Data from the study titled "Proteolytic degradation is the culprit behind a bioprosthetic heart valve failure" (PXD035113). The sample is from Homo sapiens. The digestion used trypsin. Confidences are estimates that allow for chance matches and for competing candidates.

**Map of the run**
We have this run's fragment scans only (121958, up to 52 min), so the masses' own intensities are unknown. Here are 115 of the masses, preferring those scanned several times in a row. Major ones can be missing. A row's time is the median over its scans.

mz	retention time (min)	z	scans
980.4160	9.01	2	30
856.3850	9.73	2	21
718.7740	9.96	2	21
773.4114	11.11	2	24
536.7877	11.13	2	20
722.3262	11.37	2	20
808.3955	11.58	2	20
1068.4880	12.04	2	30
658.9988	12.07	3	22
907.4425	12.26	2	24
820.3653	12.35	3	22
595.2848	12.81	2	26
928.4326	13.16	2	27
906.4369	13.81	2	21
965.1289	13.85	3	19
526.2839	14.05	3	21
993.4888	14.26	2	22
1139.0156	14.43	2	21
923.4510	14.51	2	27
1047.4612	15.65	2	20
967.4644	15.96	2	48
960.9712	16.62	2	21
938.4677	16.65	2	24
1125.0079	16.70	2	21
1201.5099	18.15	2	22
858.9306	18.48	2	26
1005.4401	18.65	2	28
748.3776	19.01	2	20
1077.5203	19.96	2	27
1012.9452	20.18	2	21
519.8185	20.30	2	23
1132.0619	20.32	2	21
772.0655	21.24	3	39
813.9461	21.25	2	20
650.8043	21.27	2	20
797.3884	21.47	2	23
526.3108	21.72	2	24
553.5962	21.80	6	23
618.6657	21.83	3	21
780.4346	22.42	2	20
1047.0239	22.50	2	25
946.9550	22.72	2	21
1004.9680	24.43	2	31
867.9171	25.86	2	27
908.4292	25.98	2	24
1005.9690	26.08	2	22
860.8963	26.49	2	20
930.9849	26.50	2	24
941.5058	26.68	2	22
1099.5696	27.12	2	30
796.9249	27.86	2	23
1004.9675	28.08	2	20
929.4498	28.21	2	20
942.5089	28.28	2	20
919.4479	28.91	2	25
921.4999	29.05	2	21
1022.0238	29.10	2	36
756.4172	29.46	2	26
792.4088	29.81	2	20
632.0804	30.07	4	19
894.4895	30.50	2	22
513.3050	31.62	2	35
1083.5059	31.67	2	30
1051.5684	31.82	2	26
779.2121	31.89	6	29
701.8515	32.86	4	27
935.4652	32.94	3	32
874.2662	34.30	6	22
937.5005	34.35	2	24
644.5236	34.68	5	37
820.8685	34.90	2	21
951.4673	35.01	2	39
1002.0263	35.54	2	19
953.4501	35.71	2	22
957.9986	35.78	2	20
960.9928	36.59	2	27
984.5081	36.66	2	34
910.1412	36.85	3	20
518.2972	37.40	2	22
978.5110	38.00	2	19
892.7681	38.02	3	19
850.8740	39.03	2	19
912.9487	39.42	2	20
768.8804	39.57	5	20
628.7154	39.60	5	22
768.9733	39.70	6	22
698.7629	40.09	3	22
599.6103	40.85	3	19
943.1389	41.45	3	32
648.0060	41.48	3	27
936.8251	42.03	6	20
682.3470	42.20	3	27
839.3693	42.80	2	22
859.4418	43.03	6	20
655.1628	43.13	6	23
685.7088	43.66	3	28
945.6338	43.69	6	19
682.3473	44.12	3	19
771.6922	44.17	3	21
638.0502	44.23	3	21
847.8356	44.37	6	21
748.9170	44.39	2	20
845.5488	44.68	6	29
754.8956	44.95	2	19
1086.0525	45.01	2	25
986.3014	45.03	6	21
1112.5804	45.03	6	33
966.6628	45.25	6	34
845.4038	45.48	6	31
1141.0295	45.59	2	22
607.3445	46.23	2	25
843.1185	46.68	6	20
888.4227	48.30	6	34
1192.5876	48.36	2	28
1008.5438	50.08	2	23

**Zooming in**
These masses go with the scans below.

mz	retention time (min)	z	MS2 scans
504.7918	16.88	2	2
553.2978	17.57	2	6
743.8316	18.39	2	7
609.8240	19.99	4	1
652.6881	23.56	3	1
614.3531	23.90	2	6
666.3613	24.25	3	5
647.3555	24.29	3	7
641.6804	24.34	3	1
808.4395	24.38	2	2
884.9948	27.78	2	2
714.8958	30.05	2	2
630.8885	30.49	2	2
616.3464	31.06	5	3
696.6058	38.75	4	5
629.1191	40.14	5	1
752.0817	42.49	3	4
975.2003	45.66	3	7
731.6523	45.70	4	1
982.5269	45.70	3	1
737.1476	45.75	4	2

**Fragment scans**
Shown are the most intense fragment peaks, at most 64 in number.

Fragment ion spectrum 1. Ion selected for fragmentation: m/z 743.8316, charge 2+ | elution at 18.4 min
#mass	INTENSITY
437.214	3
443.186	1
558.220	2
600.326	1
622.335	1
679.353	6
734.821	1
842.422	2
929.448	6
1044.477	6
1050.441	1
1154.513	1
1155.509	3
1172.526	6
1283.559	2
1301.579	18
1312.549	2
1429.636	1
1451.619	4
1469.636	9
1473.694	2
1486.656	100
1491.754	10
Marked peaks: [(1486.656, "p"), (1301.579, "y11"), (1172.526, "y10"), (679.353, "y6"), (1044.477, "y9"), (929.448, "y8"), (1155.509, "y10-NH3"), (437.214, "y3"), (842.422, "y7"), (1283.559, "y11-H2O"), (1312.549, "b12"), (558.220, "b5"), (622.335, "y5"), (1154.513, "y10-H2O"), (443.186, "b4"), (734.821, "p-H2O++"), (1429.636, "y12"), (1050.441, "b10")]
First choice: GQEQDSYGGKFDR (0.99)

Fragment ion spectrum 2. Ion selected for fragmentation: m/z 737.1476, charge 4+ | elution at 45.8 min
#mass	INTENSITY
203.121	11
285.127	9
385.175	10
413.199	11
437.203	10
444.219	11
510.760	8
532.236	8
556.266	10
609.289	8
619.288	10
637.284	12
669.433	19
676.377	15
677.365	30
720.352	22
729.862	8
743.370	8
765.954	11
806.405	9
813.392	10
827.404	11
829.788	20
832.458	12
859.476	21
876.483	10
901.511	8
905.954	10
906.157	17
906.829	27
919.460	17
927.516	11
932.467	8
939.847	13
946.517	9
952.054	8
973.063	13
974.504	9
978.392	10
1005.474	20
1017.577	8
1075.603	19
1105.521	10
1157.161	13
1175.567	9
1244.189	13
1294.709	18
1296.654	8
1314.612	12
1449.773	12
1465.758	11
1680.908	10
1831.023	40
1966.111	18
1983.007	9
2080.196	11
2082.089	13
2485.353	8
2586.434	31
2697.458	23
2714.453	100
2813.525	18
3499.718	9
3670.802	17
Marked peaks: [(2586.434, "y23"), (2697.458, "y24-H2O"), (669.433, "y6"), (1075.603, "y19++"), (1966.111, "y17"), (1157.161, "y20++"), (203.121, "a2"), (876.483, "y15++"), (946.517, "y8"), (1983.007, "b18-NH3"), (2485.353, "y22")]
First choice: MVETTAYALLTSLNLKDINYVNPVIK plus a sodium ion in place of a proton (+21.982 Da), site not determined (0.40); else none of these (0.60)

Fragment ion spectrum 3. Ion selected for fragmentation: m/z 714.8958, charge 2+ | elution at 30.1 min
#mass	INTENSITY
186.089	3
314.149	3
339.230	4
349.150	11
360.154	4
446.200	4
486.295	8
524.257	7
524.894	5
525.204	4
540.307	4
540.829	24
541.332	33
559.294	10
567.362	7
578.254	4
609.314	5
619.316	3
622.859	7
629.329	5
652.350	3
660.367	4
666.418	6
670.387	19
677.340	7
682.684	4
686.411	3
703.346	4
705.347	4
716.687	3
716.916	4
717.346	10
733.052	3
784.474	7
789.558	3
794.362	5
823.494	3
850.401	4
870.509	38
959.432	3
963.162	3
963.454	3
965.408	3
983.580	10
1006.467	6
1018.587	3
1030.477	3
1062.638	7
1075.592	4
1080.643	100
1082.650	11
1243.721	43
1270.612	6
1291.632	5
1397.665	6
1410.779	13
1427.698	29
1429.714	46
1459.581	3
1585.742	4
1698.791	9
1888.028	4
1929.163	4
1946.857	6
Marked peaks: [(1080.643, "y10"), (1243.721, "y11"), (870.509, "y8"), (540.829, "y10++"), (670.387, "y6"), (349.150, "b3"), (983.580, "y9"), (559.294, "b5"), (1062.638, "y10-H2O"), (540.307, "internal PLSIE"), (446.200, "b4"), (186.089, "b2")]
First choice: [Carbamidomethyl]-GAYPLSIEPIGVR (0.35); else none of these (0.65)

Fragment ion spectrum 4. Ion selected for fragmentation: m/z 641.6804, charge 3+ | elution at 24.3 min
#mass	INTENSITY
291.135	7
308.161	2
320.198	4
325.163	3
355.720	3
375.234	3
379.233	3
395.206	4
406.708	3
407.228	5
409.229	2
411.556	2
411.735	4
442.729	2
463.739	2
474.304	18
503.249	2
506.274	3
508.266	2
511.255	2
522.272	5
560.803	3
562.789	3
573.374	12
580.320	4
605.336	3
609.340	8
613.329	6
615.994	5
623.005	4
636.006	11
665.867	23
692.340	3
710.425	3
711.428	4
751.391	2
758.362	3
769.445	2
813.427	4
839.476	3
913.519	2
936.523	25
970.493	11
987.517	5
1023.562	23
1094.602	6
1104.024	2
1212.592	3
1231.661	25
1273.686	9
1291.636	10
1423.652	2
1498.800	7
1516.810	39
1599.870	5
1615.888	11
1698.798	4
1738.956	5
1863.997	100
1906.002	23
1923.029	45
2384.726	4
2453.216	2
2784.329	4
Marked peaks: [(1923.029, "p"), (1516.810, "y13"), (936.523, "y8"), (1231.661, "y11"), (1023.562, "y9"), (665.867, "y12++"), (474.304, "y4"), (573.374, "y5"), (970.493, "b9-NH3"), (1615.888, "y14"), (636.006, "p-NH3+++"), (609.340, "y16+++"), (1498.800, "y13-H2O"), (291.135, "b3-NH3"), (1094.602, "y10"), (987.517, "b9"), (407.228, "b4"), (395.206, "internal VHAS"), (411.735, "y7-NH3++"), (710.425, "y6"), (375.234, "y3"), (379.233, "a4"), (355.720, "y6++"), (839.476, "y7"), (406.708, "b7-NH3++"), (308.161, "b3"), (913.519, "y16++")]
First choice: N[Ammonia-loss]PLVWVHASPEHVVVTR (0.90)

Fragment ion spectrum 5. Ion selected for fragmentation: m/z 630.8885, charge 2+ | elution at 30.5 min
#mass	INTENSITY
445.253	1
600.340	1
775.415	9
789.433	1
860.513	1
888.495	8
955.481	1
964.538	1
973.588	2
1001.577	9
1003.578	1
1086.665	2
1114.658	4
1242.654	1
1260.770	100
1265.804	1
Marked peaks: [(1260.770, "p"), (775.415, "b6"), (1001.577, "b8"), (888.495, "b7"), (1114.658, "b9"), (973.588, "a8"), (1086.665, "a9"), (860.513, "y7-NH3")]
First choice: [Carbamidomethyl]-RLGVYELLLK (0.15); else RLGVYE[Carbamidomethyl]LLLK (0.10); else none of these (0.75)

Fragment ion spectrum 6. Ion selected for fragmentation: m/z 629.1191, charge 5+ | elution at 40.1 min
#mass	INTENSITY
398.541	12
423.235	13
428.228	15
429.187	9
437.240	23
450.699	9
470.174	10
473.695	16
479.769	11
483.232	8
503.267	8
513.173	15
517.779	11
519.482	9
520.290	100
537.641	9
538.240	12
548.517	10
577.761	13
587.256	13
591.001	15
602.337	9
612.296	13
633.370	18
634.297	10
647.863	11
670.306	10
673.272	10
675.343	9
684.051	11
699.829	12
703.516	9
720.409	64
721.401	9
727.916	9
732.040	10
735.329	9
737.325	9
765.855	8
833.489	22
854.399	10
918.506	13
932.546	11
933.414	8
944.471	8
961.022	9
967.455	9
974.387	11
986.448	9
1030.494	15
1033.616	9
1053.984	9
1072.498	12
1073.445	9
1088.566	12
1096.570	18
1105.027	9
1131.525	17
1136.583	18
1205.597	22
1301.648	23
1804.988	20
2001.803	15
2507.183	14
Marked peaks: [(520.290, "y4"), (720.409, "y6"), (833.489, "y7"), (1804.988, "y16"), (633.370, "y5"), (423.235, "y3"), (538.240, "b10++"), (932.546, "y8"), (673.272, "b6"), (602.337, "y16+++"), (727.916, "y13-NH3++"), (986.448, "b18++"), (1033.616, "y9"), (503.267, "y4-NH3"), (483.232, "internal RPND")]
First choice: SCRPNDVTCVFDPVHTISHTVISLPTFR (0.90)

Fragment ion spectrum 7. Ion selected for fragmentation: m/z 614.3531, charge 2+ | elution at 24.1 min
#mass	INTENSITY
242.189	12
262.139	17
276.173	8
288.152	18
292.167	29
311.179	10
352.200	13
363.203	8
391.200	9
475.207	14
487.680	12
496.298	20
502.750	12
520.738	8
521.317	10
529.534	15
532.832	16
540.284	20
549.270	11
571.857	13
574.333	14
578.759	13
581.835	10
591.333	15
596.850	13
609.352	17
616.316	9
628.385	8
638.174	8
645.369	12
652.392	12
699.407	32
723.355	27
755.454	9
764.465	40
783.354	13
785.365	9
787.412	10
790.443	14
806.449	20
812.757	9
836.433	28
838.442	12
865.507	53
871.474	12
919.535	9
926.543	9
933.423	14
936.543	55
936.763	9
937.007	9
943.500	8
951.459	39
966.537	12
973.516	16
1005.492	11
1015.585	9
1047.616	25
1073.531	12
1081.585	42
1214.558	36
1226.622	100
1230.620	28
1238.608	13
Marked peaks: [(936.543, "y8"), (865.507, "y7"), (1081.585, "b9"), (764.465, "y6"), (292.167, "b2"), (1047.616, "y9-NH3"), (363.203, "b3")]
First choice: YKATLLDIYK (0.90)

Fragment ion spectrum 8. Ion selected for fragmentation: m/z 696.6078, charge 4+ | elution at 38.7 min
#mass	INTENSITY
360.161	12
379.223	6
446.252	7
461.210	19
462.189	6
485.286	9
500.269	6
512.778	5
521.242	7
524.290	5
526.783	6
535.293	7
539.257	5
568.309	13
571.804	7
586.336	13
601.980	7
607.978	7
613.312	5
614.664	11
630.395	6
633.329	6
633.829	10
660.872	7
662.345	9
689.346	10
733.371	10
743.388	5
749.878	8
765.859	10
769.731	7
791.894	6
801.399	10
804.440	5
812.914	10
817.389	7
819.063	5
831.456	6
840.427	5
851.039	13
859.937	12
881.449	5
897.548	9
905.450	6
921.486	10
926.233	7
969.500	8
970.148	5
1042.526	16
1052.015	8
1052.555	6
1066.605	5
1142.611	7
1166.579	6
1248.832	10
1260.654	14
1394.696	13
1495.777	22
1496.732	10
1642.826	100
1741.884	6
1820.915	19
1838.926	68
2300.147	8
Marked peaks: [(1642.826, "y13"), (1838.926, "y15"), (1820.915, "y15-H2O"), (1042.526, "b9"), (1394.696, "y11"), (586.336, "b5"), (689.346, "y11-NH3++"), (812.914, "y13-H2O++"), (733.371, "y18+++"), (485.286, "b4"), (535.293, "y4-H2O"), (1166.579, "y9"), (633.329, "y10++"), (1741.884, "y14")]
First choice: GKWLTPFDPVFTEVDTFHLDKYK (0.90)

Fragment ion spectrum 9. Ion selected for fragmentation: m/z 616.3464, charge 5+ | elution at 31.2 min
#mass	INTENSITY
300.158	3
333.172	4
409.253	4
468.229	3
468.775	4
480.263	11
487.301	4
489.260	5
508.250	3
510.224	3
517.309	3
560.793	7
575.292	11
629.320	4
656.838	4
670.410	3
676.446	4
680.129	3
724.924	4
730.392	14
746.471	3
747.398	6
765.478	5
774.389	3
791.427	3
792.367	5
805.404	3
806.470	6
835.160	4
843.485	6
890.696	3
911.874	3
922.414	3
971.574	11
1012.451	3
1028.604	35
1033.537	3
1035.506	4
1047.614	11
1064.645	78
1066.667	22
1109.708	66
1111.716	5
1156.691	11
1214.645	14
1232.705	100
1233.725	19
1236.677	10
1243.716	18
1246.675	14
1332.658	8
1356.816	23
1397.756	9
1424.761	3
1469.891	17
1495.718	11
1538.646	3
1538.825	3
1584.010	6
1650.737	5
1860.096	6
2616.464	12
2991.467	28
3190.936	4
Marked peaks: [(1028.604, "y9"), (1356.816, "y12"), (1243.716, "y11"), (1469.891, "y13"), (730.392, "y6"), (480.263, "y4"), (1495.718, "b12"), (1156.691, "y10"), (971.574, "y8"), (1332.658, "b11"), (843.485, "y7"), (1860.096, "y16"), (300.158, "y5-H2O++")]
First choice: SPYIDKITHYNYLILSKGKIIHFGTR (0.90)

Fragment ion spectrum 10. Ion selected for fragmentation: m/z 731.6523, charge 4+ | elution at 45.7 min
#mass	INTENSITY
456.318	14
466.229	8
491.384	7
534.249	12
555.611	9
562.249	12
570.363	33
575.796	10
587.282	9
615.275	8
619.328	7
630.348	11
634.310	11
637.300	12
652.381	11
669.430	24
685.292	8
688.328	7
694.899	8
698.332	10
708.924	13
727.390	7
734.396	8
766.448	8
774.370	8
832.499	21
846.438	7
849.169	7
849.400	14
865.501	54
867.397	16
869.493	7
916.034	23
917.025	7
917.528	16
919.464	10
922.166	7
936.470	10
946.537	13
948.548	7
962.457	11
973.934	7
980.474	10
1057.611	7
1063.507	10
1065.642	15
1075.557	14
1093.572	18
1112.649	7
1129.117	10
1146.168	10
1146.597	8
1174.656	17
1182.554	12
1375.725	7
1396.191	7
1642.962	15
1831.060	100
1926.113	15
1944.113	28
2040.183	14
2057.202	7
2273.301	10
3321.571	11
Marked peaks: [(1831.060, "y16"), (865.501, "y15++"), (570.363, "y5"), (1944.113, "y17"), (669.430, "y6"), (916.034, "y16++"), (832.499, "y7"), (1093.572, "b10"), (1174.656, "y10"), (867.397, "b8"), (1926.113, "y17-H2O"), (1642.962, "y14"), (1075.557, "b10-H2O"), (849.400, "b8-H2O"), (456.318, "y4"), (2040.183, "y18-NH3"), (946.537, "y8"), (562.249, "b5"), (962.457, "b9-H2O"), (980.474, "b9"), (1146.168, "y20++"), (2273.301, "y20-H2O"), (615.275, "b6-H2O"), (2057.202, "y18"), (727.390, "p-NH3++++")]
First choice: MVETTAYALLTSLNLKDINYVNPVIK (0.99)

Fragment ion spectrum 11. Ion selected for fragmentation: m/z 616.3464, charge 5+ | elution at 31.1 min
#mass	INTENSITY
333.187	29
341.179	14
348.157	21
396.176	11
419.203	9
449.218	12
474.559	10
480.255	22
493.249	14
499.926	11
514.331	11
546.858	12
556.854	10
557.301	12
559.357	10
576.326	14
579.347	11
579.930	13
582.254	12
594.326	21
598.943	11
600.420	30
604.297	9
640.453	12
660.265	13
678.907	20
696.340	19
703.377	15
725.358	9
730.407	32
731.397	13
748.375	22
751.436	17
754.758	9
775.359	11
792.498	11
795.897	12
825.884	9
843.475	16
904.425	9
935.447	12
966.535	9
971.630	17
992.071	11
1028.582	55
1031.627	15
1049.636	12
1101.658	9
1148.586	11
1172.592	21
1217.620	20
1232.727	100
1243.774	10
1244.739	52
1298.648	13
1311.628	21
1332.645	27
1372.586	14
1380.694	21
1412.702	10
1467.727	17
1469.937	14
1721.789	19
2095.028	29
The same precursor as scan 9 and at about the same time. The peaks in common include that scan's b11, y4, y6, y7 and y9.
Marked peaks: [(1028.582, "y9"), (730.407, "y6"), (333.187, "y3"), (1332.645, "b11"), (748.375, "b12++"), (480.255, "y4"), (348.157, "b3"), (678.907, "y12++"), (843.475, "y7"), (795.897, "b13-H2O++")]
First choice: SPYIDKITHYNYLILSKGKIIHFGTR (0.90)

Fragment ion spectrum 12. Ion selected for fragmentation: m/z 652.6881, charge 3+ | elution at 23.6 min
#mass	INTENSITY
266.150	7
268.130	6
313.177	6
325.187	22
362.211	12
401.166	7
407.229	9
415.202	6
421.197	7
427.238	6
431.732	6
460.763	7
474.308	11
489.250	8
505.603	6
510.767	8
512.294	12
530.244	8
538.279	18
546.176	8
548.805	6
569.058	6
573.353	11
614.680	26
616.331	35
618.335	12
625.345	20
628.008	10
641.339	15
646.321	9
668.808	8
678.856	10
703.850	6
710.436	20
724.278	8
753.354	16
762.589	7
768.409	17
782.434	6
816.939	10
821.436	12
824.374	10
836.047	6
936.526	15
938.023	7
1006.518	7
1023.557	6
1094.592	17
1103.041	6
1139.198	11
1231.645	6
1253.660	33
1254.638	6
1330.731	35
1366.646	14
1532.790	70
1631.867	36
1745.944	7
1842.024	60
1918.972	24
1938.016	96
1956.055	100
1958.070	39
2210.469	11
Compared with scan 4, the neutral mass is about 33.02 Da heavier. The peaks in common include that scan's y4, y6, y8, y9, y10 and y11.
Marked peaks: [(1956.055, "p"), (1532.790, "y13"), (1842.024, "y16"), (1631.867, "y14"), (1330.731, "y12"), (616.331, "y11++"), (325.187, "b3"), (710.436, "y6"), (538.279, "internal VW[Oxidation]VH"), (1094.592, "y10"), (936.526, "y8"), (1366.646, "b12-NH3"), (474.308, "y4"), (407.229, "b4-NH3"), (510.767, "b9++"), (1006.518, "y9-NH3"), (431.732, "b7++"), (1023.557, "y9"), (1231.645, "y11")]
First choice: NPLVW[Oxidation]VHASPEHVVVTR (0.90)

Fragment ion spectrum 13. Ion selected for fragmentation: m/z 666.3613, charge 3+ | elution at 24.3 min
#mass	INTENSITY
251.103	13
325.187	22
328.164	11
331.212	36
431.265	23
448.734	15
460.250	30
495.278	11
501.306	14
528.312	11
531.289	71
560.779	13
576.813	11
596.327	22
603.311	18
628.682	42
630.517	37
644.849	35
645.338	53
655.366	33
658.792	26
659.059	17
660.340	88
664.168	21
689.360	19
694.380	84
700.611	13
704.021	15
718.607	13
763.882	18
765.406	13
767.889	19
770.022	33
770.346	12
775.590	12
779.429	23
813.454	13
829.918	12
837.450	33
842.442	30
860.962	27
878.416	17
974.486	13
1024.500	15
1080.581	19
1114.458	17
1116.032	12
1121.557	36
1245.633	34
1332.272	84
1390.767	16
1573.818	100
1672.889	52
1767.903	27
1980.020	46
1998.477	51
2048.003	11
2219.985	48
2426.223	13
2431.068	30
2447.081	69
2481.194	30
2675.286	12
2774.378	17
Marked peaks: [(1573.818, "y13"), (694.380, "y12++"), (1672.889, "y14"), (644.849, "y11++"), (325.187, "b3"), (1080.581, "y9")]
First choice: NPLVWVHASPEH[Carbamidomethyl]VVVTR (0.25); else NPLVWVHASPE[Carbamidomethyl]HVVVTR (0.10); else none of these (0.65)

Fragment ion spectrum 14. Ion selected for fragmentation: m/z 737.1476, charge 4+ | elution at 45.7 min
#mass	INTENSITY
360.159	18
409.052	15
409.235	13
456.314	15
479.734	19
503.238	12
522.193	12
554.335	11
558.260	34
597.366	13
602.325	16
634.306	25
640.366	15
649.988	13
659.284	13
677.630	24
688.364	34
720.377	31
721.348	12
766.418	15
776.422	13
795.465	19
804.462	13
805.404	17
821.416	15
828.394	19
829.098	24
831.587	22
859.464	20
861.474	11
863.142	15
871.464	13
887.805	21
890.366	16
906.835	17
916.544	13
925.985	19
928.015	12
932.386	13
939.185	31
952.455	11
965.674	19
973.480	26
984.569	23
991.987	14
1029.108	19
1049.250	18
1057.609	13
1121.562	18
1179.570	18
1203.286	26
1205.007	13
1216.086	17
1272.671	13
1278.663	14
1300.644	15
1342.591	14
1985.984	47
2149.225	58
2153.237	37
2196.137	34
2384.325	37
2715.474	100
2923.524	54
Marked peaks: none made
First choice: unknown

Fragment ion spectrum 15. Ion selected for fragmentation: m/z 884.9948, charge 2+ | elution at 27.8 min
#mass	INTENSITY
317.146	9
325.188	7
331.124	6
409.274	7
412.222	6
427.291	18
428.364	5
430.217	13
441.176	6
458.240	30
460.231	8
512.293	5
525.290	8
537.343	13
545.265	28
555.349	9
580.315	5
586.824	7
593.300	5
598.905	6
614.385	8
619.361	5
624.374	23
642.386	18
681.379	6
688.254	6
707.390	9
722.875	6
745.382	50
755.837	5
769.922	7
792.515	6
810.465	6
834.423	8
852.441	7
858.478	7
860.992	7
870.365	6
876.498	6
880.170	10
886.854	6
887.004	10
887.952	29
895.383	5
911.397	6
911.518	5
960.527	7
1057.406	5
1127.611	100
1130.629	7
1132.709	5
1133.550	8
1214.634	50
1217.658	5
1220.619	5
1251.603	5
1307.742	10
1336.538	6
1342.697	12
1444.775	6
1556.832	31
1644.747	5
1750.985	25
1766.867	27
Marked peaks: [(1127.611, "y11"), (1214.634, "y12"), (745.382, "y7"), (1556.832, "y15"), (458.240, "y4"), (545.265, "y5"), (624.374, "b6-H2O"), (642.386, "b6"), (427.291, "b4"), (537.343, "b5-H2O"), (1342.697, "y13"), (555.349, "b5"), (317.146, "internal TQS"), (614.385, "a6"), (769.922, "y15-H2O++"), (858.478, "y8"), (409.274, "b4-H2O"), (810.465, "b8"), (876.498, "p-NH3++"), (911.518, "b9")]
First choice: IVLTQSPATLSLSPGER (0.99)

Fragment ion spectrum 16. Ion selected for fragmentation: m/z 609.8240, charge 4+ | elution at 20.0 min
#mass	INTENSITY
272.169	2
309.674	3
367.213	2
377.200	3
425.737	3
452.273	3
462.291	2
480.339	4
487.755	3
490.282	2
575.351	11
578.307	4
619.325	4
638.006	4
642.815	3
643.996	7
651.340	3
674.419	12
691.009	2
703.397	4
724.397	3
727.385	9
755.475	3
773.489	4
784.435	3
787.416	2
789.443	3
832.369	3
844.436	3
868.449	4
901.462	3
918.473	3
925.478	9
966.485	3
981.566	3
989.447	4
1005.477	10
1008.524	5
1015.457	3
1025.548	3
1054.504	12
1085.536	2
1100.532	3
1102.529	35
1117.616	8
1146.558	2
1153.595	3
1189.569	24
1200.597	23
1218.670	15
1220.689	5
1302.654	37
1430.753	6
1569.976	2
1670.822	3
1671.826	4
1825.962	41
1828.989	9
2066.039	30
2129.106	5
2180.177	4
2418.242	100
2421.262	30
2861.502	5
Marked peaks: [(1302.654, "y11"), (1102.529, "y9"), (1189.569, "y10"), (1005.477, "y8"), (727.385, "y18+++"), (1117.616, "b9-NH3"), (643.996, "y16+++"), (1430.753, "y12"), (2129.106, "b18-H2O"), (619.325, "b5-NH3"), (1671.826, "y14-NH3 isotope"), (642.815, "y11-H2O++"), (1670.822, "y14-NH3"), (309.674, "b5-H2O++"), (844.436, "y14++"), (490.282, "b4-NH3")]
First choice: QKLHELQEKLSPLGEEMRDR (0.90)

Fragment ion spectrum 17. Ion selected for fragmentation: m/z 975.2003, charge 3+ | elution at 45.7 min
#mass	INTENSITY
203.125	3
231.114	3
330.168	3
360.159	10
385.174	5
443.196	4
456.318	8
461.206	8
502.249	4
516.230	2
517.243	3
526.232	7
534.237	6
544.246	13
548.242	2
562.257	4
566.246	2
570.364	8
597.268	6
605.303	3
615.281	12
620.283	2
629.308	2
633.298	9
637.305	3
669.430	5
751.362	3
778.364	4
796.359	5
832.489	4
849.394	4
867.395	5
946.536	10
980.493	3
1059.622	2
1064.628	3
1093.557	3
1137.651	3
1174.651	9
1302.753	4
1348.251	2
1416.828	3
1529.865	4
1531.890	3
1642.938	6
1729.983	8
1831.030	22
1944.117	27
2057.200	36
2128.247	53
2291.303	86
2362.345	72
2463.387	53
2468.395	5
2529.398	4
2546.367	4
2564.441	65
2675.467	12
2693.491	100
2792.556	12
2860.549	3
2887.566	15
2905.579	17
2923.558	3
Same neutral mass as scan 10, in a different charge state and at about the same time. Recurring here: scan 10's y6, y7, y8, y10, y14, y16, y17 and y18.
Marked peaks: [(2693.491, "y24"), (2291.303, "y20"), (2362.345, "y21"), (2564.441, "y23"), (2463.387, "y22"), (2128.247, "y19"), (2057.200, "y18"), (1944.117, "y17"), (1831.030, "y16"), (544.246, "b5-H2O"), (615.281, "b6-H2O"), (2675.467, "y24-H2O"), (2792.556, "y25"), (946.536, "y8"), (360.159, "b3"), (633.298, "b6"), (1174.651, "y10"), (456.318, "y4"), (1729.983, "y15"), (461.206, "b4"), (570.364, "y5"), (1642.938, "y14"), (796.359, "b7"), (867.395, "b8"), (669.430, "y6"), (832.489, "y7"), (562.257, "b5"), (1529.865, "y13"), (443.196, "b4-H2O"), (1302.753, "y11"), (849.394, "b8-H2O"), (231.114, "b2"), (1064.628, "y19++"), (980.493, "b9"), (1137.651, "y20-NH3++"), (203.125, "a2"), (1093.557, "b10"), (330.168, "internal VET"), (1059.622, "y9")]
First choice: MVETTAYALLTSLNLKDINYVNPVIK (0.99)

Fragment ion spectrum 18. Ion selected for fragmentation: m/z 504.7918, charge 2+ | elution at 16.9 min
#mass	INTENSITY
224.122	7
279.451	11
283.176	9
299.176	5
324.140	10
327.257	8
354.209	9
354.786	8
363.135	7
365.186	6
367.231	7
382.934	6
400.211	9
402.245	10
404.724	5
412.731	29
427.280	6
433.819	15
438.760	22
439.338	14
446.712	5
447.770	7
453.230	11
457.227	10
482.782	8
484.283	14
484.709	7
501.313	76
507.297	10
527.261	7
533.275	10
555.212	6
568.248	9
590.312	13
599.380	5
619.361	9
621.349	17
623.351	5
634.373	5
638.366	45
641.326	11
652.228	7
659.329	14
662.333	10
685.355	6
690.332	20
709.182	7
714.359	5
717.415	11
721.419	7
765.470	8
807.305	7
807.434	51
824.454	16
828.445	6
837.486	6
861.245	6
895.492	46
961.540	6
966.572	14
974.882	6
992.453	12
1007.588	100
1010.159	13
Marked peaks: [(501.313, "y4"), (807.434, "y6-NH3"), (895.492, "y7"), (638.366, "y5"), (412.731, "y6++"), (438.760, "b7++"), (621.349, "y5-NH3"), (824.454, "y6"), (484.283, "y4-NH3"), (402.245, "y3")]
First choice: IAWHVIRN (0.99)

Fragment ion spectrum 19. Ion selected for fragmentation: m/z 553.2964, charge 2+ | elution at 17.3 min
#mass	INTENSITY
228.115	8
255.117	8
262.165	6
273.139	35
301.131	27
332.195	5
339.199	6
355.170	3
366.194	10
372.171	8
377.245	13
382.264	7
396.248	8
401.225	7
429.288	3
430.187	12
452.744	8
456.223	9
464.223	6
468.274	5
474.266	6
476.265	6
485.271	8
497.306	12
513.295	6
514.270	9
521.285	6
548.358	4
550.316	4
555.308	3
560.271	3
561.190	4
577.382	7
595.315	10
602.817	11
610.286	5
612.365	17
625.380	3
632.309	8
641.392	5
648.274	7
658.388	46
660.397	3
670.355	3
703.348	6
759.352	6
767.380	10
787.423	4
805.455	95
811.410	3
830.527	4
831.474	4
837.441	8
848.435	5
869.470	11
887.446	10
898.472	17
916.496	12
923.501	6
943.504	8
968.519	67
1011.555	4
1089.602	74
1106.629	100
Marked peaks: [(805.455, "y7"), (968.519, "y8"), (658.388, "y6"), (301.131, "b2"), (430.187, "b3-H2O"), (703.348, "b6"), (474.266, "y4"), (332.195, "internal FIA")]
First choice: HYFIAAVER (0.80); else none of these (0.20)

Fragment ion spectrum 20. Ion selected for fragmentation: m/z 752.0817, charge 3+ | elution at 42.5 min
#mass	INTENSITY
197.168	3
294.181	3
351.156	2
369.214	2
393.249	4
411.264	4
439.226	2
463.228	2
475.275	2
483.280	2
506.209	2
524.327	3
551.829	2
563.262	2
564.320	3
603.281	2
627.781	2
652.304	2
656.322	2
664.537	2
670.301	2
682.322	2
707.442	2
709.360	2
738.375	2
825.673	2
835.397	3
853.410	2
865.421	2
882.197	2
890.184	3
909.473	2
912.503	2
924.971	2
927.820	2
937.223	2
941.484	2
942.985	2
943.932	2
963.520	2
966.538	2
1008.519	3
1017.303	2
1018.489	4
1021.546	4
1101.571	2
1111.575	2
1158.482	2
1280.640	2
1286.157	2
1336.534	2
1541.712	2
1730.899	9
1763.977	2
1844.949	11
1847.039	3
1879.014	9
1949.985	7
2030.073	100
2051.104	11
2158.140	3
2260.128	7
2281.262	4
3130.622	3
Marked peaks: [(2030.073, "y17"), (1730.899, "y14"), (411.264, "b4"), (393.249, "b4-H2O"), (294.181, "b3-H2O"), (197.168, "a2"), (709.360, "y11++"), (439.226, "y3"), (738.375, "y6"), (963.520, "y16-NH3++"), (1280.640, "y10"), (551.829, "b10++")]
First choice: [Delta:H(2)C(2)]-VVSVLTVLHQDWLNGKEYK (0.35); else none of these (0.65)

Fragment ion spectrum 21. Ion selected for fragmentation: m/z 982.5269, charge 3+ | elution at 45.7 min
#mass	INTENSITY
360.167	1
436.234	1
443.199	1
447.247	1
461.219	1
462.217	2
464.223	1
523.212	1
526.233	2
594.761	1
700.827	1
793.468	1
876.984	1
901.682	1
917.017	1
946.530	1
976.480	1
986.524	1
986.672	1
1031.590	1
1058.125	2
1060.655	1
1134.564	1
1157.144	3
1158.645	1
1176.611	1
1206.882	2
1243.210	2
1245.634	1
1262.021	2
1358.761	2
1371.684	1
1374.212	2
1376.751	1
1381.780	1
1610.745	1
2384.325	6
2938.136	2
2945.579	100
Marked peaks: [(2945.579, "p"), (2384.325, "y21"), (1157.144, "y20++"), (1243.210, "y22++"), (1245.634, "b22++"), (443.199, "b4-H2O"), (1176.611, "b11-H2O"), (1031.590, "y18-NH3++"), (946.530, "y8")]
First choice: MVETTAYALLTSLNLKDINYVNPVIK plus a sodium ion in place of a proton (+21.982 Da), site not determined (0.40); else none of these (0.60)

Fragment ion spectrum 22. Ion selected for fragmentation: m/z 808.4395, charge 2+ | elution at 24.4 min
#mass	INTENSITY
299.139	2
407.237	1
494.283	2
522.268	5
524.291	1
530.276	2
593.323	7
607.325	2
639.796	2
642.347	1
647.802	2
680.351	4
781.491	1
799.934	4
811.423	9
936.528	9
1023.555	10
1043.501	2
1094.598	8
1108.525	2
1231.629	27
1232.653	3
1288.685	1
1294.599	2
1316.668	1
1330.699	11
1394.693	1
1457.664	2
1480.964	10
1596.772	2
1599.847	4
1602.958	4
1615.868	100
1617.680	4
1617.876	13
Compared with scan 4, this peptide measures about 307.15 Da lighter. Recurring here: scan 4's y8, y9 and y10. Moved by the same mass: scan 4's b9 to 680.351 (b6 here).
Marked peaks: [(1615.868, "p"), (1330.699, "y12"), (1023.555, "y9"), (936.528, "y8"), (1094.598, "y10"), (593.323, "b5"), (680.351, "b6"), (799.934, "p-NH3++"), (607.325, "y11-H2O++"), (1043.501, "b9")]
First choice: VWVHASPEHVVVTR (0.85); else none of these (0.15)

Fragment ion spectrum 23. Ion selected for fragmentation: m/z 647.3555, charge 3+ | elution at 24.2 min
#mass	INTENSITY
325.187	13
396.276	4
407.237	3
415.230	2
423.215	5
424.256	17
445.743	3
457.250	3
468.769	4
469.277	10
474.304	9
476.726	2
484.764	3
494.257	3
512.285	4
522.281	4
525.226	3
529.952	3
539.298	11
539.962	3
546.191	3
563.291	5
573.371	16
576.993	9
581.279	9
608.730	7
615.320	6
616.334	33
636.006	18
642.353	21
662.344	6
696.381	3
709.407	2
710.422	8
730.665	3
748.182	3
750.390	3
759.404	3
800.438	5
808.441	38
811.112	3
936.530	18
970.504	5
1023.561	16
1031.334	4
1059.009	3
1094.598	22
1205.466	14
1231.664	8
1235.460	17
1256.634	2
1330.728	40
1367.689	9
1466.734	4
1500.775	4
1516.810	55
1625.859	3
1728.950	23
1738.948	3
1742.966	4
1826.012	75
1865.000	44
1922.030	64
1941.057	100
Compared with scan 12, this peptide measures about 16.00 Da lighter. The peaks in common include that scan's b3, y4, y8, y9, y10, y11, y11++ and y12. Shifted by that mass: scan 12's y13 to 1516.810, y16 to 1826.012.
Marked peaks: [(1826.012, "y16"), (1516.810, "y13"), (1330.728, "y12"), (808.441, "y14++"), (616.334, "y11++"), (1728.950, "y15"), (1094.598, "y10"), (936.530, "y8"), (424.256, "b4"), (573.371, "y5"), (1023.561, "y9"), (325.187, "b3"), (539.298, "y14+++"), (576.993, "y15+++"), (474.304, "y4"), (1367.689, "b12"), (1231.664, "y11"), (423.215, "internal WVH"), (522.281, "internal VWVH"), (512.285, "y9++"), (468.769, "y8++"), (494.257, "b9-NH3++"), (750.390, "y13-NH3++"), (709.407, "b6")]
First choice: NPLVWVHASPEHVVVTR (0.99)

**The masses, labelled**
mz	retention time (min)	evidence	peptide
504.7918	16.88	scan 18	IAWHVIRN
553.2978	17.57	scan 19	HYFIAAVER (uncertain)
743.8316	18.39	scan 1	GQEQDSYGGKFDR
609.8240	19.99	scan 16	QKLHELQEKLSPLGEEMRDR
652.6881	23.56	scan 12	NPLVW[Oxidation]VHASPEHVVVTR
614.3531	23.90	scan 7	YKATLLDIYK
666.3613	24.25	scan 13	NPLVWVHASPEH[Carbamidomethyl]VVVTR (only a guess)
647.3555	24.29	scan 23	NPLVWVHASPEHVVVTR
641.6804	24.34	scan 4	N[Ammonia-loss]PLVWVHASPEHVVVTR
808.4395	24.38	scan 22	VWVHASPEHVVVTR
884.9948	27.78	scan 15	IVLTQSPATLSLSPGER
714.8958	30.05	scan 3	[Carbamidomethyl]-GAYPLSIEPIGVR (only a guess)
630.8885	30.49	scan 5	[Carbamidomethyl]-RLGVYELLLK (only a guess)
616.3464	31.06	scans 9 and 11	SPYIDKITHYNYLILSKGKIIHFGTR
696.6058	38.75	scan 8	GKWLTPFDPVFTEVDTFHLDKYK
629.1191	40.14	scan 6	SCRPNDVTCVFDPVHTISHTVISLPTFR
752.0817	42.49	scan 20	[Delta:H(2)C(2)]-VVSVLTVLHQDWLNGKEYK (only a guess)
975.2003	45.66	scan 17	MVETTAYALLTSLNLKDINYVNPVIK
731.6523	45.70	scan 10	MVETTAYALLTSLNLKDINYVNPVIK
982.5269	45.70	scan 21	MVETTAYALLTSLNLKDINYVNPVIK with a sodium ion in place of a proton (+21.982 Da); the site is not settled (only a guess)
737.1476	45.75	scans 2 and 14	MVETTAYALLTSLNLKDINYVNPVIK plus a sodium ion in place of a proton (+21.982 Da), site not determined (only a guess)